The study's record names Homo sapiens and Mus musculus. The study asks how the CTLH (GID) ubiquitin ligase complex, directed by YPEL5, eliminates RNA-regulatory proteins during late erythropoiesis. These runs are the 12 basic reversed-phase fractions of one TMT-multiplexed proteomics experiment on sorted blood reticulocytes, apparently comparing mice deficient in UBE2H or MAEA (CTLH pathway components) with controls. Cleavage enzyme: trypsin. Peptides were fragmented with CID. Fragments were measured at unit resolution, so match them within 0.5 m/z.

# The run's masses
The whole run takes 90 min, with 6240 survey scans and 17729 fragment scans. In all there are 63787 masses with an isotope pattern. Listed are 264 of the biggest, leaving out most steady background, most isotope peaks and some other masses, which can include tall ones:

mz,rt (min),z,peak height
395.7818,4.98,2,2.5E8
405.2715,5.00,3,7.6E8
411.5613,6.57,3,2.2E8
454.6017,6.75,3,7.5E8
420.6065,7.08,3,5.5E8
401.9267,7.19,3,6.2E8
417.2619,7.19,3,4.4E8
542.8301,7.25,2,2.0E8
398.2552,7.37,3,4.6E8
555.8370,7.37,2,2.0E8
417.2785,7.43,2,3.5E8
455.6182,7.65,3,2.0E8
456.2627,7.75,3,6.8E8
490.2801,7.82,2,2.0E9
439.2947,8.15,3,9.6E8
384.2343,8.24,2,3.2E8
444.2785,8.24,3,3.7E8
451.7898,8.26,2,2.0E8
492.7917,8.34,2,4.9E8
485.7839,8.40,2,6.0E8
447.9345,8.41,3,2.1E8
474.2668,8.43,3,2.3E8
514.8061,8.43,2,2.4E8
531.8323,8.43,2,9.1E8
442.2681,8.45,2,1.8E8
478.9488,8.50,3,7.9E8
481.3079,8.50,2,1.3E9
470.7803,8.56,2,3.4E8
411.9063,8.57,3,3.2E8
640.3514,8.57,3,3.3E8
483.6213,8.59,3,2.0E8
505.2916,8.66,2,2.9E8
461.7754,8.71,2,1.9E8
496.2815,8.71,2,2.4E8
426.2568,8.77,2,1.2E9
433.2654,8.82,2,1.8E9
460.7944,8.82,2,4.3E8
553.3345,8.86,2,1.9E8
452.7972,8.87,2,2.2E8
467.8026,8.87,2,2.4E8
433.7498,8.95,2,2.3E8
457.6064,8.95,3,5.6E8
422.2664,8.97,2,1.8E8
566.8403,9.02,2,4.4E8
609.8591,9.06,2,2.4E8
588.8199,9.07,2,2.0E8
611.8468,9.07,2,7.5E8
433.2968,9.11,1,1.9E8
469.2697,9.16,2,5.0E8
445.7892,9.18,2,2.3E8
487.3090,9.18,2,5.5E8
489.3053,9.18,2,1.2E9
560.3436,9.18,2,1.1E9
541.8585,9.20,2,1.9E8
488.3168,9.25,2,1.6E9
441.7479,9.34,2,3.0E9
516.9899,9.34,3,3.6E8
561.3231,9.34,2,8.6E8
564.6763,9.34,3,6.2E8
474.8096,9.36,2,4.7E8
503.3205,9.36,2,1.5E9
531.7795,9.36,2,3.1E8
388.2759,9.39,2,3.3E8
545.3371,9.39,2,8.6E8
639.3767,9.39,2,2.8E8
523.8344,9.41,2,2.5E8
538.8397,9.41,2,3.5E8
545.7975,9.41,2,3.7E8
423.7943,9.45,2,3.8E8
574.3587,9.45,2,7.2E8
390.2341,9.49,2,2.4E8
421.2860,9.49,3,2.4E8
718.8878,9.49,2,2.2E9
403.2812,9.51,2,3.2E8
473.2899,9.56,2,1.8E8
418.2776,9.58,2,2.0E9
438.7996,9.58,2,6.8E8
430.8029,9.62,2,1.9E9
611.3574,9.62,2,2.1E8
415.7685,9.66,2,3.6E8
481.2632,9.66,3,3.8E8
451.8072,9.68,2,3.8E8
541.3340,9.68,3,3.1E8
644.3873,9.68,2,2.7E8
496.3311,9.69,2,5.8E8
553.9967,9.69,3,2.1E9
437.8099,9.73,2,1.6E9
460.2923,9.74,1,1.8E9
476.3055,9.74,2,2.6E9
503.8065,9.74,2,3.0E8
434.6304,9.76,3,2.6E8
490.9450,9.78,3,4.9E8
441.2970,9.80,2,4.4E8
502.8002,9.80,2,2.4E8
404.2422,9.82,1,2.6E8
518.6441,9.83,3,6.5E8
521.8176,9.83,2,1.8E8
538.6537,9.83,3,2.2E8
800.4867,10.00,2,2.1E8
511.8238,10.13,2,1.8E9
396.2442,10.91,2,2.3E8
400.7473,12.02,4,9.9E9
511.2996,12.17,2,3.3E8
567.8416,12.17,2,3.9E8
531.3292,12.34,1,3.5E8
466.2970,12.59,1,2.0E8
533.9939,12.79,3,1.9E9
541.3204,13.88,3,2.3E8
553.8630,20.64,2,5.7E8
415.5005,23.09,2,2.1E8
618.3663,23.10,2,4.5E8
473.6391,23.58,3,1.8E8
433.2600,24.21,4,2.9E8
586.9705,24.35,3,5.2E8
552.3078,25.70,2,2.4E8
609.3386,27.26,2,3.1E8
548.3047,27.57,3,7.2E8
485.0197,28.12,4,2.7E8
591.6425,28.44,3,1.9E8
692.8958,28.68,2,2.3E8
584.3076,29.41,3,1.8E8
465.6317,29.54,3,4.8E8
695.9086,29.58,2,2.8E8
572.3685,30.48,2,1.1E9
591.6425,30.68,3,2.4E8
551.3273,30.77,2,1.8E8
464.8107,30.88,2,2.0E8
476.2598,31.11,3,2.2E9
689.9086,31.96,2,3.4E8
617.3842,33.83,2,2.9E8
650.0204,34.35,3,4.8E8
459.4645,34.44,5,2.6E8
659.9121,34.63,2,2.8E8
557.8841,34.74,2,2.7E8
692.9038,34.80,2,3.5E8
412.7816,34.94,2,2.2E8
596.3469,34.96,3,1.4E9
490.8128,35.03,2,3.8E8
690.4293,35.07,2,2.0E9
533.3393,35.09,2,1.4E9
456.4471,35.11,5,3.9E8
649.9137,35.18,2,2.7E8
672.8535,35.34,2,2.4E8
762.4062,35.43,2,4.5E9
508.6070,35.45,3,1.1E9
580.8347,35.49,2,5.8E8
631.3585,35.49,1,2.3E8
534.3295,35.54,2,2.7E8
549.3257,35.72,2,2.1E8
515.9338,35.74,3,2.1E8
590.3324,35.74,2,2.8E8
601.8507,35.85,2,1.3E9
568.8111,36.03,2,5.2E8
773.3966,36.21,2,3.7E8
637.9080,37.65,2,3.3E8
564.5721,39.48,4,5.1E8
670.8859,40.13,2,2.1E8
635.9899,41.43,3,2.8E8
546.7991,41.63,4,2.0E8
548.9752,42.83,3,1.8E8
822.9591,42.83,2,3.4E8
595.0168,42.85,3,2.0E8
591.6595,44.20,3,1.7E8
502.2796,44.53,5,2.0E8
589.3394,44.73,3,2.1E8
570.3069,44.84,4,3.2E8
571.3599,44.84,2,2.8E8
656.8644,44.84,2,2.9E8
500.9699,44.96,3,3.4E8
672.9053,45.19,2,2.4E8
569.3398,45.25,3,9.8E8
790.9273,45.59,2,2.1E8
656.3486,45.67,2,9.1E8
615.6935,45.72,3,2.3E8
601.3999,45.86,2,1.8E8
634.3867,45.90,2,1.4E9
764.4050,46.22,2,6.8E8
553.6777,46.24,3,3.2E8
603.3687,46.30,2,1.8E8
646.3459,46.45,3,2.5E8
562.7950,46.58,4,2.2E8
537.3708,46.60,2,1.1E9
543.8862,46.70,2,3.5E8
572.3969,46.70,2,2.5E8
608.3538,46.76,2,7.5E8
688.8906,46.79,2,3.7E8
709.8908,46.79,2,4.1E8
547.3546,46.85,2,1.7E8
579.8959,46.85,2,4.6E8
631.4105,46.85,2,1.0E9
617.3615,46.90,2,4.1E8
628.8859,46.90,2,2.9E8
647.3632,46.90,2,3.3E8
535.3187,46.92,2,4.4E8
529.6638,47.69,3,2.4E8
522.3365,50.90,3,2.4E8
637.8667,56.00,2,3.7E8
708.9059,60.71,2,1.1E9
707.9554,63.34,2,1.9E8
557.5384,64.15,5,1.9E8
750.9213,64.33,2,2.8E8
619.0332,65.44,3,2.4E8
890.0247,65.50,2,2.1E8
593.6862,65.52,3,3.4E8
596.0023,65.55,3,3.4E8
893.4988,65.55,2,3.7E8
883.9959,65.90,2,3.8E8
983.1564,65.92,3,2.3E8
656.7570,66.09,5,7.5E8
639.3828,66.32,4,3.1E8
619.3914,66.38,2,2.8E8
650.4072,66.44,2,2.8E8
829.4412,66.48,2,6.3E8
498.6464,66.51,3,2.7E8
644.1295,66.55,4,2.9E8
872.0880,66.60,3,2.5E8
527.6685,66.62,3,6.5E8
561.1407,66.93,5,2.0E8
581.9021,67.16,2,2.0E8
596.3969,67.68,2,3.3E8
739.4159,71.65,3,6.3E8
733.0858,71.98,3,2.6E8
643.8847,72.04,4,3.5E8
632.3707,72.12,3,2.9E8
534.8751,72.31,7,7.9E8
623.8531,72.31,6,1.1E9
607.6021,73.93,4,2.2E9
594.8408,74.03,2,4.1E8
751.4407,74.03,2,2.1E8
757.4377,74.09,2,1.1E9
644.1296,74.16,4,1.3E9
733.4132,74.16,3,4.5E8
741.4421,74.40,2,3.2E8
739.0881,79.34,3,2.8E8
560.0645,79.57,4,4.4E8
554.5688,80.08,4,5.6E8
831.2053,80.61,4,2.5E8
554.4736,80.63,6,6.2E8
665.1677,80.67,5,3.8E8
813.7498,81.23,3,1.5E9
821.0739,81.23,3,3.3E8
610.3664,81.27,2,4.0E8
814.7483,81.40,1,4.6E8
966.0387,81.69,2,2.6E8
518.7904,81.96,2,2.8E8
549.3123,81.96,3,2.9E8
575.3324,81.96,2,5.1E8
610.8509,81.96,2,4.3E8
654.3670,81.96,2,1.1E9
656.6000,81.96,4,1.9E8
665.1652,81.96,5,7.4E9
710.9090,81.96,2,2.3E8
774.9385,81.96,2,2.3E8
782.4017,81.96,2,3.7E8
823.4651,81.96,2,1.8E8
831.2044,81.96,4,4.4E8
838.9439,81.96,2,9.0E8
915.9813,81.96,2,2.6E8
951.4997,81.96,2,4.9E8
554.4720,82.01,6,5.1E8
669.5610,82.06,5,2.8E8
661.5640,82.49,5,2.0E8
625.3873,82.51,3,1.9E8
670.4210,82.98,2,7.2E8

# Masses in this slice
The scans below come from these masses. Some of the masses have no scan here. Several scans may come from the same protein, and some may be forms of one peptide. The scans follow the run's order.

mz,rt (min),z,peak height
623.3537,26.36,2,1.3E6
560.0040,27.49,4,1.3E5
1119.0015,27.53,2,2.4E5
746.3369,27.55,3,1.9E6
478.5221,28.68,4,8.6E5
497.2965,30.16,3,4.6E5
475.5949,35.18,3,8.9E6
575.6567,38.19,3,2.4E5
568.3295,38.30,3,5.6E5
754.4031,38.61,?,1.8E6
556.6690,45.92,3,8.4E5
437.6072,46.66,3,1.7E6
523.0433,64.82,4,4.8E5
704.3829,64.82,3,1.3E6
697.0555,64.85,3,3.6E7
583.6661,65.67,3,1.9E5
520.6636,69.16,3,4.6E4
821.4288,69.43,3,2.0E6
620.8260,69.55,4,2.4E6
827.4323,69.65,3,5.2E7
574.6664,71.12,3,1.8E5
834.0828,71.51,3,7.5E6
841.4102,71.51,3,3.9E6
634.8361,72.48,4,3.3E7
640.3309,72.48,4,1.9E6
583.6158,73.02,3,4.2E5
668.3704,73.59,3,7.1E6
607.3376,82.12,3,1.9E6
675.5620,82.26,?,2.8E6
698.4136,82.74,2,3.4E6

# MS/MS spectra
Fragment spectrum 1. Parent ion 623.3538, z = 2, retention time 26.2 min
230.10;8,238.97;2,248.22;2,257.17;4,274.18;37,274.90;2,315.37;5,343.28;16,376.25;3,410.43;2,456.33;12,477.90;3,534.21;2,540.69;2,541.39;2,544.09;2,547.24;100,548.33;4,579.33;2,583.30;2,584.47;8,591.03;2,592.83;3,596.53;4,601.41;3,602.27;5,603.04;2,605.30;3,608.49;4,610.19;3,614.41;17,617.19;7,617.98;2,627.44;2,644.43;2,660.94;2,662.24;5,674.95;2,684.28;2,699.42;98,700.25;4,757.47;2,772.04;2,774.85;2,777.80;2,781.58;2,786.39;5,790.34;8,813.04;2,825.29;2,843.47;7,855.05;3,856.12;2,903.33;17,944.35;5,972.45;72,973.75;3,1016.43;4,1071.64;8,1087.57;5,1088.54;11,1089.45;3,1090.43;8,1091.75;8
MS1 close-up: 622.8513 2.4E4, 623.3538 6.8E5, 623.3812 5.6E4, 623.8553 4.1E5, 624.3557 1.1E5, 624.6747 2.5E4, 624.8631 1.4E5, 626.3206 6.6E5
ID: [TMT6plex]-LLQDSGEVR
Assignment confidence: very high
Source protein: Eukaryotic translation initiation factor 5A-1 (Eif5a, P63242)
Peak annotations:
257.17 → y2-NH3
274.18 → y2
315.37 → a1
343.28 → b1
456.33 → b2
547.24 → y5
548.33 → y5 isotope
584.47 → b3
614.41 → prec-H2O 2+
662.24 → y6
699.42 → b4
700.25 → b4 isotope
786.39 → b5
790.34 → y7
843.47 → b6
903.33 → y8
972.45 → b7
1071.64 → b8

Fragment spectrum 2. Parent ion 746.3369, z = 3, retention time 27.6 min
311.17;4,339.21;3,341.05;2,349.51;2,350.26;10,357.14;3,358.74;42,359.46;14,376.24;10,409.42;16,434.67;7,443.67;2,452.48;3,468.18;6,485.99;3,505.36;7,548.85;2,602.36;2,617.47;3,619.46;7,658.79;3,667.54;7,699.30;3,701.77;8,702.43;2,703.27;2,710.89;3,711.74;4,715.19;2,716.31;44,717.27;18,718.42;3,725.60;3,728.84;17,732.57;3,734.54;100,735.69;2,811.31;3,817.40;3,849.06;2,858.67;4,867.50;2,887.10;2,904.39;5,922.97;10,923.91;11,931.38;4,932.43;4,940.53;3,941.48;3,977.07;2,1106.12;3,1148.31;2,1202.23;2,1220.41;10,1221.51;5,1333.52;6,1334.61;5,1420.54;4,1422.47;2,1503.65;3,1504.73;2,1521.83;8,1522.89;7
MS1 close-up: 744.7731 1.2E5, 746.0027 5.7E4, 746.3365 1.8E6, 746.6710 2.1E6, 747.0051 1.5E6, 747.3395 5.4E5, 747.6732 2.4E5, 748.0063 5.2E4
ID: EAGVEMDDEEDLSTPNEK[TMT6plex]
Assignment confidence: very high
Source protein: Aspartate--tRNA ligase, cytoplasmic (Dars1, Q922B2)
Peak annotations:
339.21 → b4-H2O
357.14 → b4
358.74 → y4 2+
376.24 → y1
409.42 → y5 2+
468.18 → b5-H2O
505.36 → y2
619.46 → y3
701.77 → b13-H2O 2+
710.89 → b13 2+
716.31 → y4
717.27 → y4 isotope
817.40 → y5
904.39 → y6
931.38 → b17 2+
1220.41 → b11
1221.51 → b11 isotope
1333.52 → b12
1334.61 → b12 isotope
1420.54 → b13
1503.65 → b14-H2O
1504.73 → b14-H2O isotope

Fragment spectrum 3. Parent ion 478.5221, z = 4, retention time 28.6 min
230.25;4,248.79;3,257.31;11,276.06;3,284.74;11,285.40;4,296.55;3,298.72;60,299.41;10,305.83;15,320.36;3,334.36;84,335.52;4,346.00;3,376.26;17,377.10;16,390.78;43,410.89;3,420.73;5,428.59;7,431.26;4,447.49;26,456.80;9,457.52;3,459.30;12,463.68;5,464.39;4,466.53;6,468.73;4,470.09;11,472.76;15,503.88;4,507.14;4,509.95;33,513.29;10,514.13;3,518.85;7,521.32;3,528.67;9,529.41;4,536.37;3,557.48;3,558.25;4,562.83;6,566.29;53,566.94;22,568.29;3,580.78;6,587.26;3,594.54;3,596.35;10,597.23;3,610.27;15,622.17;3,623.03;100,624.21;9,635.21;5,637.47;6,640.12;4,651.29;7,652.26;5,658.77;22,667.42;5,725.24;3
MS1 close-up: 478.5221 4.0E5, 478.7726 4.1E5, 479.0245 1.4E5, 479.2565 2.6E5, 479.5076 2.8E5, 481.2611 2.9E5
ID: [TMT6plex]-TQHAILYMNPHK[TMT6plex]
Assignment confidence: very high
Source protein: ATP-dependent RNA helicase DHX29 (Dhx29, Q6PGC1)
Peak annotations:
257.31 → y2 2+
298.72 → b3 2+
305.83 → y3 2+
334.36 → b4 2+
376.26 → y1
390.78 → b5 2+
431.26 → a2
447.49 → b6 2+
459.30 → b2
509.95 → y6 2+
513.29 → y2
514.13 → y2 isotope
528.67 → b7 2+
566.29 → y7 2+
568.29 → a3
596.35 → b3
597.23 → b3 isotope
610.27 → y3
623.03 → y8 2+
651.29 → b9 2+
658.77 → y9 2+
667.42 → b4

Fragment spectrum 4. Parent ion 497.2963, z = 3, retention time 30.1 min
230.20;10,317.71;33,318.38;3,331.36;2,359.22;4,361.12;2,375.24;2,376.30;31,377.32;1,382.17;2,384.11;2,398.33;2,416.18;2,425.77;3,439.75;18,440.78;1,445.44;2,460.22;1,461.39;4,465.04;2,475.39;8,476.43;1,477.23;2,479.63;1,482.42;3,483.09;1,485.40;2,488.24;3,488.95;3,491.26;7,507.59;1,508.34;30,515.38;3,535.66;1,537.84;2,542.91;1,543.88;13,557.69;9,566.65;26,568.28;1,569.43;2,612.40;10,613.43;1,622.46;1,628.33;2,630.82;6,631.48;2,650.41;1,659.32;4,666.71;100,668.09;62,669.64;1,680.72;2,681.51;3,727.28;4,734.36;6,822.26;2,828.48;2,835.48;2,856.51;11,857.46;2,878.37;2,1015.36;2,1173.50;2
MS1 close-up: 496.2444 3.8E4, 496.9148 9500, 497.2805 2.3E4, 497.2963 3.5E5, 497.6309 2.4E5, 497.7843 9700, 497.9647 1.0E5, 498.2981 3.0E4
ID: [TMT6plex]-EGVLVEHVK[TMT6plex] + a sodium ion in place of a proton (+21.982 Da) (site open)
Assignment confidence: high
Source protein: Bis(5'-adenosyl)-triphosphatase enpp4 (Enpp4, Q8BTJ4)
Peak annotations:
331.36 → a1
376.30 → y1
377.32 → y1 isotope
382.17 → y4 2+
398.33 → b2-H2O
439.75 → b6 2+
475.39 → y2
476.43 → y2 isotope
488.24 → y6 2+
491.26 → prec-H2O 3+
508.34 → b7 2+
515.38 → b3
557.69 → b8 2+ or y8-H2O 2+
566.65 → y8 2+
612.40 → y3
613.43 → y3 isotope
628.33 → b4
878.37 → b6

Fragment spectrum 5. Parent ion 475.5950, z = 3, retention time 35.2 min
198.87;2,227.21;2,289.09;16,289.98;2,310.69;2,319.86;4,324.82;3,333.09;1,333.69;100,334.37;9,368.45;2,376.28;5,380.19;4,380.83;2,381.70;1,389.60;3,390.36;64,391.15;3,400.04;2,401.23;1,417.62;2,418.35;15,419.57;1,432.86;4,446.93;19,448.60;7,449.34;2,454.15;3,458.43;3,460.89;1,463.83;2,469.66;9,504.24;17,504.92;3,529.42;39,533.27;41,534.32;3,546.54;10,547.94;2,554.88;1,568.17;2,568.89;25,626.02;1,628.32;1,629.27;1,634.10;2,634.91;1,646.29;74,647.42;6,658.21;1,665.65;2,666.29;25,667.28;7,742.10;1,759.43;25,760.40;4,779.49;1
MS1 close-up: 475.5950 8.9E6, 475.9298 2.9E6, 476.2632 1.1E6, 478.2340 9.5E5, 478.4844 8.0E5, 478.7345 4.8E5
ID: [TMT6plex]-GLEHLLDENR
Assignment confidence: very high
Source protein: Cullin-4A (Cul4a, Q3TCH7)
Peak annotations:
289.09 → y2
333.69 → b4 2+
390.36 → b5 2+
418.35 → y3
446.93 → b6 2+
469.66 → prec-H2O 3+
504.24 → b7 2+ or y8-H2O 2+
529.42 → b3
533.27 → y4
534.32 → y4 isotope
568.89 → b8 2+
646.29 → y5
647.42 → y5 isotope
666.29 → b4
667.28 → b4 isotope
759.43 → y6
760.40 → y6 isotope

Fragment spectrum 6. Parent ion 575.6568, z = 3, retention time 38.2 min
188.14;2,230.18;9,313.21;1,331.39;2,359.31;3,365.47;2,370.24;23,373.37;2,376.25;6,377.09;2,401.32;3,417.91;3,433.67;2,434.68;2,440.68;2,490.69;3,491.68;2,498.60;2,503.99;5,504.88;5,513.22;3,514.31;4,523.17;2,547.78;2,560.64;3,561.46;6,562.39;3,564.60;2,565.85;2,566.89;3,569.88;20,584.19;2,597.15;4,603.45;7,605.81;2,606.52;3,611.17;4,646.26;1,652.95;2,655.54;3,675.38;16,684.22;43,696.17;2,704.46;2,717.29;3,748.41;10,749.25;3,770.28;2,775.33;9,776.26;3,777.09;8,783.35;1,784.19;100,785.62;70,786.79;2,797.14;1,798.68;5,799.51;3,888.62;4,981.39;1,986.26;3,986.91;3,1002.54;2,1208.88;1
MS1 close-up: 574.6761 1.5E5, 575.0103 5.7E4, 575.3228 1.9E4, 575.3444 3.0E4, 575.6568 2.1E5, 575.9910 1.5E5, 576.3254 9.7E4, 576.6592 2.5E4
ID: unassigned

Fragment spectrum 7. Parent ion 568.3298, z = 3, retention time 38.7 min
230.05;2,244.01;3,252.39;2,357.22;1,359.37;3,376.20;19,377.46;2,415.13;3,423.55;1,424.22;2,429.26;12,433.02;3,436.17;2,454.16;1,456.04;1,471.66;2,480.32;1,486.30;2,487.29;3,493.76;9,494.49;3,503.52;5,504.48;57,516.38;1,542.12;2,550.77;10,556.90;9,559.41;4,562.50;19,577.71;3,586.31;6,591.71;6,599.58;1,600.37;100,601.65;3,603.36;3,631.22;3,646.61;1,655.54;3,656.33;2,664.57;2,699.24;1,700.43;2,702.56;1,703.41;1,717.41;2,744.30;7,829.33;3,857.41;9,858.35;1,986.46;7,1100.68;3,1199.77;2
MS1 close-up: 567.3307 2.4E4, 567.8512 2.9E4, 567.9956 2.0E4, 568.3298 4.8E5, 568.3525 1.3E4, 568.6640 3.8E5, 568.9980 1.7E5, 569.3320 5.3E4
ID: [TMT6plex]-EGSQLLENVQK[TMT6plex]
Assignment confidence: very high
Source protein: Nuclear receptor coactivator 7 (Ncoa7, Q6DFV7)
Peak annotations:
376.20 → y1
429.26 → b6 2+
487.29 → y2-NH3
493.76 → b7 2+
504.48 → y2
550.77 → b8 2+
562.50 → prec-H2O 3+
586.31 → y3-NH3
600.37 → b9 2+
603.36 → y3
631.22 → b4
655.54 → b10-H2O 2+
717.41 → y4
744.30 → b5
857.41 → b6
858.35 → b6 isotope
986.46 → b7
1100.68 → b8

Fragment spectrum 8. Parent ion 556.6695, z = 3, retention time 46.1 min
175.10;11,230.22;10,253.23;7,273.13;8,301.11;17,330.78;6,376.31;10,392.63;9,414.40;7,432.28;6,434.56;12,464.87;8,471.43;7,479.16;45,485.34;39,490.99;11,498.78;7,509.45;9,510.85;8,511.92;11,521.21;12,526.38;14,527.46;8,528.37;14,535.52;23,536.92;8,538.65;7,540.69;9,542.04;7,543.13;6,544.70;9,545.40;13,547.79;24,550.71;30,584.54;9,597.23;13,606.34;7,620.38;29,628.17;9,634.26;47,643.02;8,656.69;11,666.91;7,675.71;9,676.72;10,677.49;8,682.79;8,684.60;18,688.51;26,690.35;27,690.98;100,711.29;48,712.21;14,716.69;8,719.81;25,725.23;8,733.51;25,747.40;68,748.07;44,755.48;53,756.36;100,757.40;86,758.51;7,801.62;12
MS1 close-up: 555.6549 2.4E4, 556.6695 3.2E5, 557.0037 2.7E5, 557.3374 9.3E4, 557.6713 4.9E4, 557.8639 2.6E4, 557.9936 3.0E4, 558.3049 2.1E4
ID: [TMT6plex]-ALGGC[Carbamidomethyl]IRPNVILR
Assignment confidence: very high
Source protein: tRNA (34-2'-O)-methyltransferase regulator WDR6 (Wdr6, Q99ME2)
Peak annotations:
175.10 → y1
273.13 → a1
301.11 → b1
414.40 → b2
434.56 → y7 2+
471.43 → b3
479.16 → b7 2+
490.99 → y8 2+
528.37 → b4
550.71 → prec-H2O 3+
628.17 → y11 2+
634.26 → b10 2+
684.60 → y12 2+
688.51 → b5
690.98 → b11 2+
711.29 → y6
712.21 → y6 isotope
747.40 → b12 2+
801.62 → b6

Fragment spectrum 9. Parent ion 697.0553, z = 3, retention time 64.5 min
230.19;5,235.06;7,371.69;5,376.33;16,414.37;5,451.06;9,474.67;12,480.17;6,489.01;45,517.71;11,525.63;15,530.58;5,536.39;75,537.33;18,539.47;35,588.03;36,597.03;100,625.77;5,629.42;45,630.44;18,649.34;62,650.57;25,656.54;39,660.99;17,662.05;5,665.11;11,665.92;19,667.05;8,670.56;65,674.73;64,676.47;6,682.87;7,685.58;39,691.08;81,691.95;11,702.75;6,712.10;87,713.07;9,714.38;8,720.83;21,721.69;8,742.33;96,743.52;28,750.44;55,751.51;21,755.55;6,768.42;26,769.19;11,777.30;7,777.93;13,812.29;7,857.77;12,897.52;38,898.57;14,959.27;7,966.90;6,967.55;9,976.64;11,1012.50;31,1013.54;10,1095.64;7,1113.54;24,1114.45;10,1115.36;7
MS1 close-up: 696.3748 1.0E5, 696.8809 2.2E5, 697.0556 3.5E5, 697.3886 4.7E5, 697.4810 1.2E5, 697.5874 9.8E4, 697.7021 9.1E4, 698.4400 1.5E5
ID: [TMT6plex]-ALTNLPHTDFTLC[Carbamidomethyl]K[TMT6plex]
Assignment confidence: very high
Source protein: Eukaryotic translation initiation factor 3 subunit K (Eif3k, Q9DBZ5)
Peak annotations:
371.69 → b5 2+
376.33 → y1
414.37 → b2
489.01 → b7 2+
525.63 → y11 3+
536.39 → y2
537.33 → y2 isotope
539.47 → b8 2+
588.03 → b9-H2O 2+
597.03 → b9 2+ or y13 3+
625.77 → y8 2+
629.42 → b4
630.44 → b4 isotope
649.34 → y3
670.56 → b10 2+
674.73 → y9 2+
691.08 → prec-H2O 3+
712.10 → b11-H2O 2+
720.83 → b11 2+
742.33 → b5
743.52 → b5 isotope
750.44 → y4
751.51 → y4 isotope
768.42 → b12-H2O 2+
777.93 → b12 2+
857.77 → b13 2+
897.52 → y5
898.57 → y5 isotope
976.64 → b7
1012.50 → y6
1013.54 → y6 isotope
1095.64 → y7-H2O
1113.54 → y7
1114.45 → y7 isotope

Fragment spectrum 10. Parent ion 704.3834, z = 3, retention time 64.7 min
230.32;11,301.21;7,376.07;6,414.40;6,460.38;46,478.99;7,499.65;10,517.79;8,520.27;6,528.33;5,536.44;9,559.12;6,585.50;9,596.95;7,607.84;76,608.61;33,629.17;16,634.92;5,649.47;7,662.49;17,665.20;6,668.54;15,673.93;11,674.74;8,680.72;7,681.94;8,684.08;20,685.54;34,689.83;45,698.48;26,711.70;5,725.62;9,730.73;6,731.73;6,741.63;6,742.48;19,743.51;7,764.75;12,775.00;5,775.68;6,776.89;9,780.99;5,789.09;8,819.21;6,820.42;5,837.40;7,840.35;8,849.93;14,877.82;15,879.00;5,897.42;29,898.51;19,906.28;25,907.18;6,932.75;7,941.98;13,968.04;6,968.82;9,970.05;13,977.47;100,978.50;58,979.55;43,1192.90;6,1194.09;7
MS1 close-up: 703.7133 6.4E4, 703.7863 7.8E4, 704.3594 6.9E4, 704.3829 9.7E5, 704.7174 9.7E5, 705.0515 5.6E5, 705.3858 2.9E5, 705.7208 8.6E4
ID: no reliable match

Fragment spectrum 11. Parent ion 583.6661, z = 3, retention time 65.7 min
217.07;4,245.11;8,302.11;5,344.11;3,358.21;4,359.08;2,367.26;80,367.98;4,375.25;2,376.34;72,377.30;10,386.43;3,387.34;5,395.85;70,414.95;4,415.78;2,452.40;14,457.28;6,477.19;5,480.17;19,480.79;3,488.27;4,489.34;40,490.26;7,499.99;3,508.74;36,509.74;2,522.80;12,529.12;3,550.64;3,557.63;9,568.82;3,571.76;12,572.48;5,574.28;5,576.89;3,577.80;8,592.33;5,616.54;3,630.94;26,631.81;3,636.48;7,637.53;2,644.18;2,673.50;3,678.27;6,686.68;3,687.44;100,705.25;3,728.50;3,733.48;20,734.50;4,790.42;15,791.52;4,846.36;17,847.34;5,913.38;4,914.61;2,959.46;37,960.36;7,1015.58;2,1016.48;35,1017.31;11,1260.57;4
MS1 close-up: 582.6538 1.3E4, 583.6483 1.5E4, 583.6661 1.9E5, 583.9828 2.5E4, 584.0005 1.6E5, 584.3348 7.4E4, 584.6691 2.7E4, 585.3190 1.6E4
ID: [TMT6plex]-EGIDSDIGPFIK[TMT6plex]
Assignment confidence: very high
Source protein: Tyrosine-protein kinase JAK1 (Jak1, P52332)
Peak annotations:
245.11 → y2 2+
358.21 → y1-H2O
367.26 → y4 2+
376.34 → y1
377.30 → y1 isotope
395.85 → y5 2+
452.40 → y6 2+
480.17 → b7 2+
489.34 → y2
490.26 → y2 isotope
508.74 → b8 2+
557.63 → b9 2+
630.94 → b10 2+
636.48 → y3
637.53 → y3 isotope
687.44 → b11 2+
733.48 → y4
734.50 → y4 isotope
790.42 → y5
791.52 → y5 isotope
846.36 → b6
847.34 → b6 isotope
959.46 → b7
960.36 → b7 isotope
1016.48 → b8
1017.31 → b8 isotope
1260.57 → b10

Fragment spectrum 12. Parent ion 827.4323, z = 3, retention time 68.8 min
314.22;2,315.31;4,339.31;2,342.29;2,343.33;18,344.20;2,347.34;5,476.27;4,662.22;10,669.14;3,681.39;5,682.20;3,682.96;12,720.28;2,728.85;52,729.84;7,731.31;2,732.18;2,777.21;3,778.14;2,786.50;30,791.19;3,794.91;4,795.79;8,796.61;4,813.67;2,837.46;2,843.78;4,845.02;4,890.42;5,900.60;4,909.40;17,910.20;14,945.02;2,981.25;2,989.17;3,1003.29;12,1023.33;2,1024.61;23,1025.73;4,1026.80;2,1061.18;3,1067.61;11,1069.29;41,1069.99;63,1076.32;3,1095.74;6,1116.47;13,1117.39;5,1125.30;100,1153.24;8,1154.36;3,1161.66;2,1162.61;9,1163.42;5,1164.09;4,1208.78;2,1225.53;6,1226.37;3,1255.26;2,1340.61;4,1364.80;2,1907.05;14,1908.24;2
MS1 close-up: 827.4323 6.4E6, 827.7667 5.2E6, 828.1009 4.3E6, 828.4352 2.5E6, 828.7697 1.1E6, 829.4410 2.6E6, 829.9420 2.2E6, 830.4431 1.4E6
ID: [TMT6plex]-LPLQLDDAIRPEVEGEEDGR
Assignment confidence: very high
Source protein: Aspartate--tRNA ligase, cytoplasmic (Dars1, Q922B2)
Peak annotations:
315.31 → a1
343.33 → b1
347.34 → y3
476.27 → y4
662.22 → y6
681.39 → b4
682.96 → b10 2+
728.85 → y13 2+
786.50 → y14 2+
791.19 → y7
843.78 → y15 2+
890.42 → y8
900.60 → y16 2+
909.40 → b6
1003.29 → b16 2+
1024.61 → b7
1025.73 → b7 isotope
1067.61 → b17 2+ or a8
1069.99 → y19 2+
1095.74 → b8
1116.47 → y10
1117.39 → y10 isotope
1125.30 → b18 2+
1208.78 → b9
1364.80 → b10

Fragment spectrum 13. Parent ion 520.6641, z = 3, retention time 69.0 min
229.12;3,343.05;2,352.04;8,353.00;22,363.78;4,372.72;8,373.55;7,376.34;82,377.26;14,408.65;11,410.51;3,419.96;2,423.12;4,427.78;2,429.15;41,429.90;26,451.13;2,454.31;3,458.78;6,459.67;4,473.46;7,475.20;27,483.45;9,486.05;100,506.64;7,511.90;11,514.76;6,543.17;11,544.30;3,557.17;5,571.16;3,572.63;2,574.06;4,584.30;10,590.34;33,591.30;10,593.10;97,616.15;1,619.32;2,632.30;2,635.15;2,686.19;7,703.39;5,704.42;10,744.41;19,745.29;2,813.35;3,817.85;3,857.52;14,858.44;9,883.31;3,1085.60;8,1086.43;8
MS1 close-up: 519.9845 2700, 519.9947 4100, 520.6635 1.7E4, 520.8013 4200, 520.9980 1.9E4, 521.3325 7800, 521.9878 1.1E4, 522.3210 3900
ID: [TMT6plex]-ISNSLILDVK[TMT6plex]
Assignment confidence: very high
Source protein: BPI fold-containing family A member 2 (BPIFA2, Q96DR5, Homo sapiens)
Peak annotations:
363.78 → b5-H2O 2+
372.72 → b5 2+
376.34 → y1
377.26 → y1 isotope
408.65 → y5 2+
429.15 → b6 2+
475.20 → y2
486.05 → b7 2+
543.17 → b8 2+
544.30 → b3
584.30 → b9-H2O 2+ or b9-NH3 2+
590.34 → y3
591.30 → y3 isotope
593.10 → b9 2+
703.39 → y4
744.41 → b5
745.29 → b5 isotope
857.52 → b6
858.44 → b6 isotope
1085.60 → b8

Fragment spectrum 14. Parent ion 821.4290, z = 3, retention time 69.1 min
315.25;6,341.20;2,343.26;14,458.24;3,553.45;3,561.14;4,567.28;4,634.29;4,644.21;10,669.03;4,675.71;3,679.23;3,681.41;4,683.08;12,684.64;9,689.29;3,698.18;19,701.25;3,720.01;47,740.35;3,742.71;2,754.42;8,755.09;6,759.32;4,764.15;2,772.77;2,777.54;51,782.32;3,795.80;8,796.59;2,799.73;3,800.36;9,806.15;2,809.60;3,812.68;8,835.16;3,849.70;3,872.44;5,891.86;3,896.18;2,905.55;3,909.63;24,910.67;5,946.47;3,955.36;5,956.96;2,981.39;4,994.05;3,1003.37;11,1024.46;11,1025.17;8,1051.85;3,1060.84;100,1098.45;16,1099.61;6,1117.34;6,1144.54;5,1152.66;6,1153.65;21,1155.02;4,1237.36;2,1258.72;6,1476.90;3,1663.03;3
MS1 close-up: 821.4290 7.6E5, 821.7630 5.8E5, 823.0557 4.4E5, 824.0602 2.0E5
ID: [TMT6plex]-LPLQLDDAIRPEVEGEED[Dehydrated]GR
Assignment confidence: very low
Other possibilities: [TMT6plex]-LPLQLDDAIRPEVEGEE[Dehydrated]DGR, very low; [TMT6plex]-LPLQLDDAIRPEVEGE[Dehydrated]EDGR, very low
The doubt is over which residue is modified.
Source protein: Aspartate--tRNA ligase, cytoplasmic (Dars1, Q922B2), if the peptide is right
Peak annotations (top candidate):
315.25 → a1
343.26 → b1
458.24 → y4
553.45 → b3
644.21 → y6
681.41 → b4
683.08 → b10 2+
684.64 → y12 2+
720.01 → y13 2+
777.54 → y14 2+
835.16 → y15 2+
872.44 → y8
909.63 → b6
910.67 → b6 isotope
955.36 → y17 2+
1024.46 → b7
1060.84 → y19 2+
1098.45 → y10
1099.61 → y10 isotope
1144.54 → b19 2+

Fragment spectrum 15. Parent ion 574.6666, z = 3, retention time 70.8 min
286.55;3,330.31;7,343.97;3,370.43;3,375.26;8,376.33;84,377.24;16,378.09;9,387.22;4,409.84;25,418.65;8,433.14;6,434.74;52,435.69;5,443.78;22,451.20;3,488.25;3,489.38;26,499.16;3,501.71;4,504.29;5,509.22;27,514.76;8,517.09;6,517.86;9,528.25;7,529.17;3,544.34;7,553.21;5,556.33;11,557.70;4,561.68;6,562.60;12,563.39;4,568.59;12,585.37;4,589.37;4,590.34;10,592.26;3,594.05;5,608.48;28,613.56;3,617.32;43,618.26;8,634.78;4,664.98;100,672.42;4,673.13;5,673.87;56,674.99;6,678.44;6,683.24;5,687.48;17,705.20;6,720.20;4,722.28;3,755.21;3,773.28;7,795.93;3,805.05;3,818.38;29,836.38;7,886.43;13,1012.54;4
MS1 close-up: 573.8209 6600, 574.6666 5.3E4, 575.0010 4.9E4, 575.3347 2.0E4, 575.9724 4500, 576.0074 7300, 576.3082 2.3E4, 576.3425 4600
ID: [TMT6plex]-NVTQTLMDTLK[TMT6plex]
Assignment confidence: very high
Source protein: Rab3 GTPase-activating protein non-catalytic subunit (Rab3gap2, Q8BMG7)
Peak annotations:
376.33 → y1
377.24 → y1 isotope
409.84 → y5-H2O 2+
418.65 → y5 2+
434.74 → b6-H2O 2+
443.78 → b6 2+
489.38 → y2
509.22 → b7 2+
544.34 → b3
590.34 → y3
608.48 → b9-H2O 2+
617.32 → b9 2+
664.98 → b10-H2O 2+
672.42 → b4
673.87 → b10 2+
687.48 → y4-H2O
773.28 → b5
836.38 → y5
886.43 → b6

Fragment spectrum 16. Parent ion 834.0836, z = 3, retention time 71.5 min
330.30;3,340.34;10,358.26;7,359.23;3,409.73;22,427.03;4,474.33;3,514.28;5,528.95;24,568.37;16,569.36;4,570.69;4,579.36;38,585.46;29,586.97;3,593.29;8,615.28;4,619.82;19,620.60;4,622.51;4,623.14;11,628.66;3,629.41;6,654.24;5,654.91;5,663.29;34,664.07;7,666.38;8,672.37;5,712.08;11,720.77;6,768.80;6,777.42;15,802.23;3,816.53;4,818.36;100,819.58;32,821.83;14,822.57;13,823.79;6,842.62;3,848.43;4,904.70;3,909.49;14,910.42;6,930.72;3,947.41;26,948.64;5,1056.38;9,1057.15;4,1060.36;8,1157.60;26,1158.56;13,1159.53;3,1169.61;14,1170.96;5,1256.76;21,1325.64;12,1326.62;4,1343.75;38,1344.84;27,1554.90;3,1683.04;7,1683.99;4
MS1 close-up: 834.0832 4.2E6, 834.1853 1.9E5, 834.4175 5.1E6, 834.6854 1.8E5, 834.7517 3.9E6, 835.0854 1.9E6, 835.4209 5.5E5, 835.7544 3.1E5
ID: [TMT6plex]-QPLPDEFLSSPLEPGAC[Carbamidomethyl]NGSR
Assignment confidence: very high
Source protein: Ubiquitin carboxyl-terminal hydrolase 4 (Usp4, P35123)
Peak annotations:
330.30 → a1
358.26 → b1
409.73 → y8 2+
474.33 → y9 2+
528.95 → b7 2+
568.37 → b3
569.36 → b3 isotope
579.36 → y11 2+
585.46 → b8 2+
593.29 → y5
623.14 → y12 2+
663.29 → b10-H2O 2+
666.38 → y13 2+
672.37 → b10 2+
712.08 → b11-H2O 2+
777.42 → b12 2+
818.36 → y8
909.49 → b6
910.42 → b6 isotope
947.41 → y9
1060.36 → y10
1157.60 → y11
1158.56 → y11 isotope
1169.61 → b8
1256.76 → b9
1325.64 → b10-H2O
1326.62 → b10-H2O isotope
1343.75 → b10
1344.84 → b10 isotope
1683.04 → b13
1683.99 → b13 isotope

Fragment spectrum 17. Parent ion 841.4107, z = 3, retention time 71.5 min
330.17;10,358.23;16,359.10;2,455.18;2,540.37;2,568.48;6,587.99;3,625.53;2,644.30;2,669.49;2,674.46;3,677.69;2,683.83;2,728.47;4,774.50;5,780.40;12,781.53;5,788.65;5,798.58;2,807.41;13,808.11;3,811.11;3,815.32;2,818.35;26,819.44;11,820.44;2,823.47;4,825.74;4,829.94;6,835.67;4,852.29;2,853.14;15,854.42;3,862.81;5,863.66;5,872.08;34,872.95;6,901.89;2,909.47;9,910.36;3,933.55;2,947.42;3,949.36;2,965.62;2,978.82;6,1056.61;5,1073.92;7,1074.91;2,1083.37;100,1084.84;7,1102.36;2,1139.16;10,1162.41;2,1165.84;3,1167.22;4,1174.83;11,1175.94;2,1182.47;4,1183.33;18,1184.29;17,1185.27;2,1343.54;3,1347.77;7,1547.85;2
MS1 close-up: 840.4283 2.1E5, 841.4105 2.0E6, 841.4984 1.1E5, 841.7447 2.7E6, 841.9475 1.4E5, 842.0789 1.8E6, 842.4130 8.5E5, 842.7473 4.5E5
ID: [TMT6plex]-QPLPDEFLSSPLEPGAC[Carbamidomethyl]NGSR, carrying a sodium ion in place of a proton (+21.982 Da) at an undetermined site
Assignment confidence: low
Source protein: Ubiquitin carboxyl-terminal hydrolase 4 (Usp4, P35123), if the peptide is right
Peak annotations:
330.17 → a1
358.23 → b1
359.10 → b1 isotope
455.18 → b2
540.37 → a3
568.48 → b3
780.40 → b5
781.53 → b5 isotope
807.41 → y15 2+
818.35 → y8
819.44 → y8 isotope
853.14 → b13 2+
872.08 → y16 2+
909.47 → b6
910.36 → b6 isotope
1056.61 → b7
1083.37 → y20 2+
1174.83 → b20 2+

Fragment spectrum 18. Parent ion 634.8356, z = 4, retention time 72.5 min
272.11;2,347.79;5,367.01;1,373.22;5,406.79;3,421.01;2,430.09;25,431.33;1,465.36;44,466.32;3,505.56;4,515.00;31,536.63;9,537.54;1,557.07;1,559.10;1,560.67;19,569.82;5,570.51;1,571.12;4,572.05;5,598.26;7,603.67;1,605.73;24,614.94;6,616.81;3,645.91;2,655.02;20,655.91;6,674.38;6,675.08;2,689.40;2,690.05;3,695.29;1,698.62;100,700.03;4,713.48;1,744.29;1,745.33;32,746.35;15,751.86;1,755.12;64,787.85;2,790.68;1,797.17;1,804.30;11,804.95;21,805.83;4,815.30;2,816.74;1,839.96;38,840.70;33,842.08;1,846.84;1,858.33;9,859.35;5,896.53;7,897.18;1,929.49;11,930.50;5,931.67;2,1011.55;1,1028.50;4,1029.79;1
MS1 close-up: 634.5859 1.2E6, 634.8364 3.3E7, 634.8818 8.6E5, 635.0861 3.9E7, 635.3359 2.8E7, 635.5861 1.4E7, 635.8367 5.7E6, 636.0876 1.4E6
ID: [TMT6plex]-TVEDAIAVLSVAEEADRHPER
Assignment confidence: very high
Source protein: Coiled-coil domain-containing protein 124 (Ccdc124, Q9D8X2)
Peak annotations:
347.79 → y5 2+
430.09 → b2
465.36 → b7 2+
515.00 → b8 2+
536.63 → y14 3+
560.67 → y15 3+ or y9-H2O 2+
569.82 → y9 2+
605.73 → y10 2+ or b10-H2O 2+
614.94 → b10 2+
645.91 → y11-H2O 2+
655.02 → y11 2+
674.38 → b4
698.62 → y12 2+
700.03 → b12 2+
745.33 → b5
746.35 → b5 isotope
755.12 → y13 2+
804.30 → y14 2+
839.96 → y15 2+
858.33 → b6
859.35 → b6 isotope
896.53 → y16 2+
929.49 → b7
930.50 → b7 isotope
1028.50 → b8

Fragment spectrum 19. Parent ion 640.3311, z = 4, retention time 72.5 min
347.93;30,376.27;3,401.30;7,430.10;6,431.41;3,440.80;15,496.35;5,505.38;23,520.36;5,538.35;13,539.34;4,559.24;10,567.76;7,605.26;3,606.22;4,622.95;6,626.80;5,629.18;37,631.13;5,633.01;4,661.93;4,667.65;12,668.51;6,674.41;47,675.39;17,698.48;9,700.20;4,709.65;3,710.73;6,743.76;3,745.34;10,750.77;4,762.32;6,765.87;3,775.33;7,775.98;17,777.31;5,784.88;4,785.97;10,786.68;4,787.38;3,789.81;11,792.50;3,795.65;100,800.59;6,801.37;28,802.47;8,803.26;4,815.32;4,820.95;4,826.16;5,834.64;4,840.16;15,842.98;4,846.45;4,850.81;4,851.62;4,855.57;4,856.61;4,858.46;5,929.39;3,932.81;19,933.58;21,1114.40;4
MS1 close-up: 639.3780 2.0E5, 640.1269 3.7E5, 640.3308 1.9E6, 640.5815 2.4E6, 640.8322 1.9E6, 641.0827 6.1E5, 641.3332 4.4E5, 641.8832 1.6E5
ID: not identified

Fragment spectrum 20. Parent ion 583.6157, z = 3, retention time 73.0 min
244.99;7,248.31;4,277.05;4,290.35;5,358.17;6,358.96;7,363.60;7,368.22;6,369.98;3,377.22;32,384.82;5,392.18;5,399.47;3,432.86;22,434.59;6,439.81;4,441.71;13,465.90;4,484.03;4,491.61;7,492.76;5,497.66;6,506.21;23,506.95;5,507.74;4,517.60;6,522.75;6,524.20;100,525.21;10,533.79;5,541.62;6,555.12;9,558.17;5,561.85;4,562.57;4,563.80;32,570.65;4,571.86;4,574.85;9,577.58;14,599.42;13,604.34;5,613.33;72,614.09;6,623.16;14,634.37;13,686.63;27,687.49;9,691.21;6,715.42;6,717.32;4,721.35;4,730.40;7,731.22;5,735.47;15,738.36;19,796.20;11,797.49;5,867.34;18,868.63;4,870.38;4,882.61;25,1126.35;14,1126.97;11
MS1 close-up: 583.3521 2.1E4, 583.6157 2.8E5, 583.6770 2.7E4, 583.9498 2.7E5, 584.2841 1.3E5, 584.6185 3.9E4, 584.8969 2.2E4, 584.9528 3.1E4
ID: [TMT6plex]-FQETFEDVFSDR
Assignment confidence: very high
Source protein: Tartrate-resistant acid phosphatase type 5 (Acp5, Q05117)
Peak annotations:
290.35 → y2
369.98 → y6 2+
377.22 → y3 or b1
441.71 → b5 2+
506.21 → b6 2+ or y4-H2O
524.20 → y4
525.21 → y4 isotope
558.17 → y9 2+
563.80 → b7 2+
577.58 → prec-H2O 3+
613.33 → b8 2+
623.16 → y5 or y10 2+
634.37 → b3
686.63 → y11 2+ or b9 2+
717.32 → b4-H2O
730.40 → b10 2+
735.47 → b4
738.36 → y6
867.34 → y7
882.61 → b5
1126.35 → b7

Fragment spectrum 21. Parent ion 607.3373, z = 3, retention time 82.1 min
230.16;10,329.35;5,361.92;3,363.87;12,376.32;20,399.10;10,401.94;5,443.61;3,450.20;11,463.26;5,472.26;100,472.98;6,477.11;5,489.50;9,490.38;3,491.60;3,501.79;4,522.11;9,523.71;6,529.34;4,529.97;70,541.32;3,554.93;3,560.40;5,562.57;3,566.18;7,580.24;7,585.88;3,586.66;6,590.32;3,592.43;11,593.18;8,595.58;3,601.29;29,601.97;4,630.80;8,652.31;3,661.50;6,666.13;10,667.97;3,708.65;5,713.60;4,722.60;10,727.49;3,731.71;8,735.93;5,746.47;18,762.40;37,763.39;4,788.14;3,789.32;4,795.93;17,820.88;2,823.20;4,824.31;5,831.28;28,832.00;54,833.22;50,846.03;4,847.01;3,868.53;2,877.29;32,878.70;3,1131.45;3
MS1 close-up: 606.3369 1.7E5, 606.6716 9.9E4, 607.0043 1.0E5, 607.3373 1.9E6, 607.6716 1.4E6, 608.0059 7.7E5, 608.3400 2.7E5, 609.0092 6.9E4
ID: unknown

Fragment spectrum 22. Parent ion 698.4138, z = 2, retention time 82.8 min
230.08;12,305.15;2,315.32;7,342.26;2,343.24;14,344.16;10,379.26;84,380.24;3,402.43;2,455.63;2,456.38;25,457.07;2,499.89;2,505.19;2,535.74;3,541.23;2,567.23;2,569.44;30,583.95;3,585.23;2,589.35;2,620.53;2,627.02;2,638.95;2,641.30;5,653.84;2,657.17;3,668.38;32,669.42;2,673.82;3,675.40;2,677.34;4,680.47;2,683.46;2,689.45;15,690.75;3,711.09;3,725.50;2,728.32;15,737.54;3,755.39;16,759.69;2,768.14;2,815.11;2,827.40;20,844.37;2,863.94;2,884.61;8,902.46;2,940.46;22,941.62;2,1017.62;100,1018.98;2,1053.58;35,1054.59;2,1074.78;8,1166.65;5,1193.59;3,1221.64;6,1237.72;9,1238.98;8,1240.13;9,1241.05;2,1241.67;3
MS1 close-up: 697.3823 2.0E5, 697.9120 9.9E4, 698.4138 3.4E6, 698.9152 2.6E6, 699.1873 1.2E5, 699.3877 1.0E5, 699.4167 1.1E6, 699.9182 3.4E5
ID: [TMT6plex]-LLLVSFDGFR
Assignment confidence: very high
Source protein: Bis(5'-adenosyl)-triphosphatase enpp4 (Enpp4, Q8BTJ4) (or a close relative)
Peak annotations:
305.15 → y2-NH3
315.32 → a1
343.24 → b1
379.26 → y3
380.24 → y3 isotope
456.38 → b2
569.44 → b3
641.30 → y5
668.38 → b4
669.42 → b4 isotope
689.45 → prec-H2O 2+
728.32 → y6
737.54 → b5-H2O
755.39 → b5
827.40 → y7
884.61 → b6-H2O
902.46 → b6
940.46 → y8
941.62 → y8 isotope
1017.62 → b7
1053.58 → y9
1054.59 → y9 isotope
1074.78 → b8
1221.64 → b9

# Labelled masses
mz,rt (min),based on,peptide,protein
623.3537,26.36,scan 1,[TMT6plex]-LLQDSGEVR,Eif5a
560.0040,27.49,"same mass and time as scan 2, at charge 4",EAGVEMDDEEDLSTPNEK[TMT6plex],Dars1
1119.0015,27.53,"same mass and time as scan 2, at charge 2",EAGVEMDDEEDLSTPNEK[TMT6plex],Dars1
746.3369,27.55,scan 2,EAGVEMDDEEDLSTPNEK[TMT6plex],Dars1
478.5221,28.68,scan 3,[TMT6plex]-TQHAILYMNPHK[TMT6plex],Dhx29
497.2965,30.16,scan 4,"[TMT6plex]-EGVLVEHVK[TMT6plex] and a sodium ion in place of a proton (+21.982 Da), position not fixed by the fragments",Enpp4
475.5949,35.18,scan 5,[TMT6plex]-GLEHLLDENR,Cul4a
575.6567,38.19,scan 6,unknown,-
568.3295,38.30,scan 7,[TMT6plex]-EGSQLLENVQK[TMT6plex],Ncoa7
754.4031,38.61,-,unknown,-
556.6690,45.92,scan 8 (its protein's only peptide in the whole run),[TMT6plex]-ALGGC[Carbamidomethyl]IRPNVILR,Wdr6 (rests on one peptide)
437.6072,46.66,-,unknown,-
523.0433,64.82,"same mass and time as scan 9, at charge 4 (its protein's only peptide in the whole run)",[TMT6plex]-ALTNLPHTDFTLC[Carbamidomethyl]K[TMT6plex],Eif3k (rests on one peptide)
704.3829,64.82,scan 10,unknown,-
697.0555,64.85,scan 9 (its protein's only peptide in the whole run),[TMT6plex]-ALTNLPHTDFTLC[Carbamidomethyl]K[TMT6plex],Eif3k (rests on one peptide)
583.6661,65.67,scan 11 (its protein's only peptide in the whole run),[TMT6plex]-EGIDSDIGPFIK[TMT6plex],Jak1 (rests on one peptide)
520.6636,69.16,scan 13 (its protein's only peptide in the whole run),[TMT6plex]-ISNSLILDVK[TMT6plex],BPIFA2 (rests on one peptide)
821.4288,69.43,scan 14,[TMT6plex]-LPLQLDDAIRPEVEGEED[Dehydrated]GR (only a guess),"Dars1, if the peptide is right"
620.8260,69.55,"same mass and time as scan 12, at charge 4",[TMT6plex]-LPLQLDDAIRPEVEGEEDGR,Dars1
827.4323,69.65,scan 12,[TMT6plex]-LPLQLDDAIRPEVEGEEDGR,Dars1
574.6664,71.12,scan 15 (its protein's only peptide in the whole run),[TMT6plex]-NVTQTLMDTLK[TMT6plex],Rab3gap2 (rests on one peptide)
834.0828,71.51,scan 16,[TMT6plex]-QPLPDEFLSSPLEPGAC[Carbamidomethyl]NGSR,Usp4
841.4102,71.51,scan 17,[TMT6plex]-QPLPDEFLSSPLEPGAC[Carbamidomethyl]NGSR + a sodium ion in place of a proton (+21.982 Da) (site open) (only a guess),"Usp4, if the peptide is right"
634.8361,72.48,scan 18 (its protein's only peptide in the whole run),[TMT6plex]-TVEDAIAVLSVAEEADRHPER,Ccdc124 (rests on one peptide)
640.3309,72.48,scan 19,unknown,-
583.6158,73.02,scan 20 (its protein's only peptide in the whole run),[TMT6plex]-FQETFEDVFSDR,Acp5 (rests on one peptide)
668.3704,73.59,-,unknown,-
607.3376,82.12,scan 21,unknown,-
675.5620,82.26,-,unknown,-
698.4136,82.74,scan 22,[TMT6plex]-LLLVSFDGFR,Enpp4 (or a close relative)

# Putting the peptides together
- Scans 2 and 12: 2 peptides of Aspartate--tRNA ligase, cytoplasmic (Dars1, Q922B2). These scans cover residues 152-171 and 357-374 of its 501 residues. Scan 14 may belong here too.
- Scans 4 and 22: 2 peptides of Bis(5'-adenosyl)-triphosphatase enpp4 (Enpp4, Q8BTJ4). These scans cover residues 31-40 and 58-66 of its 456 residues. 1 of the peptides could also come from a close relative.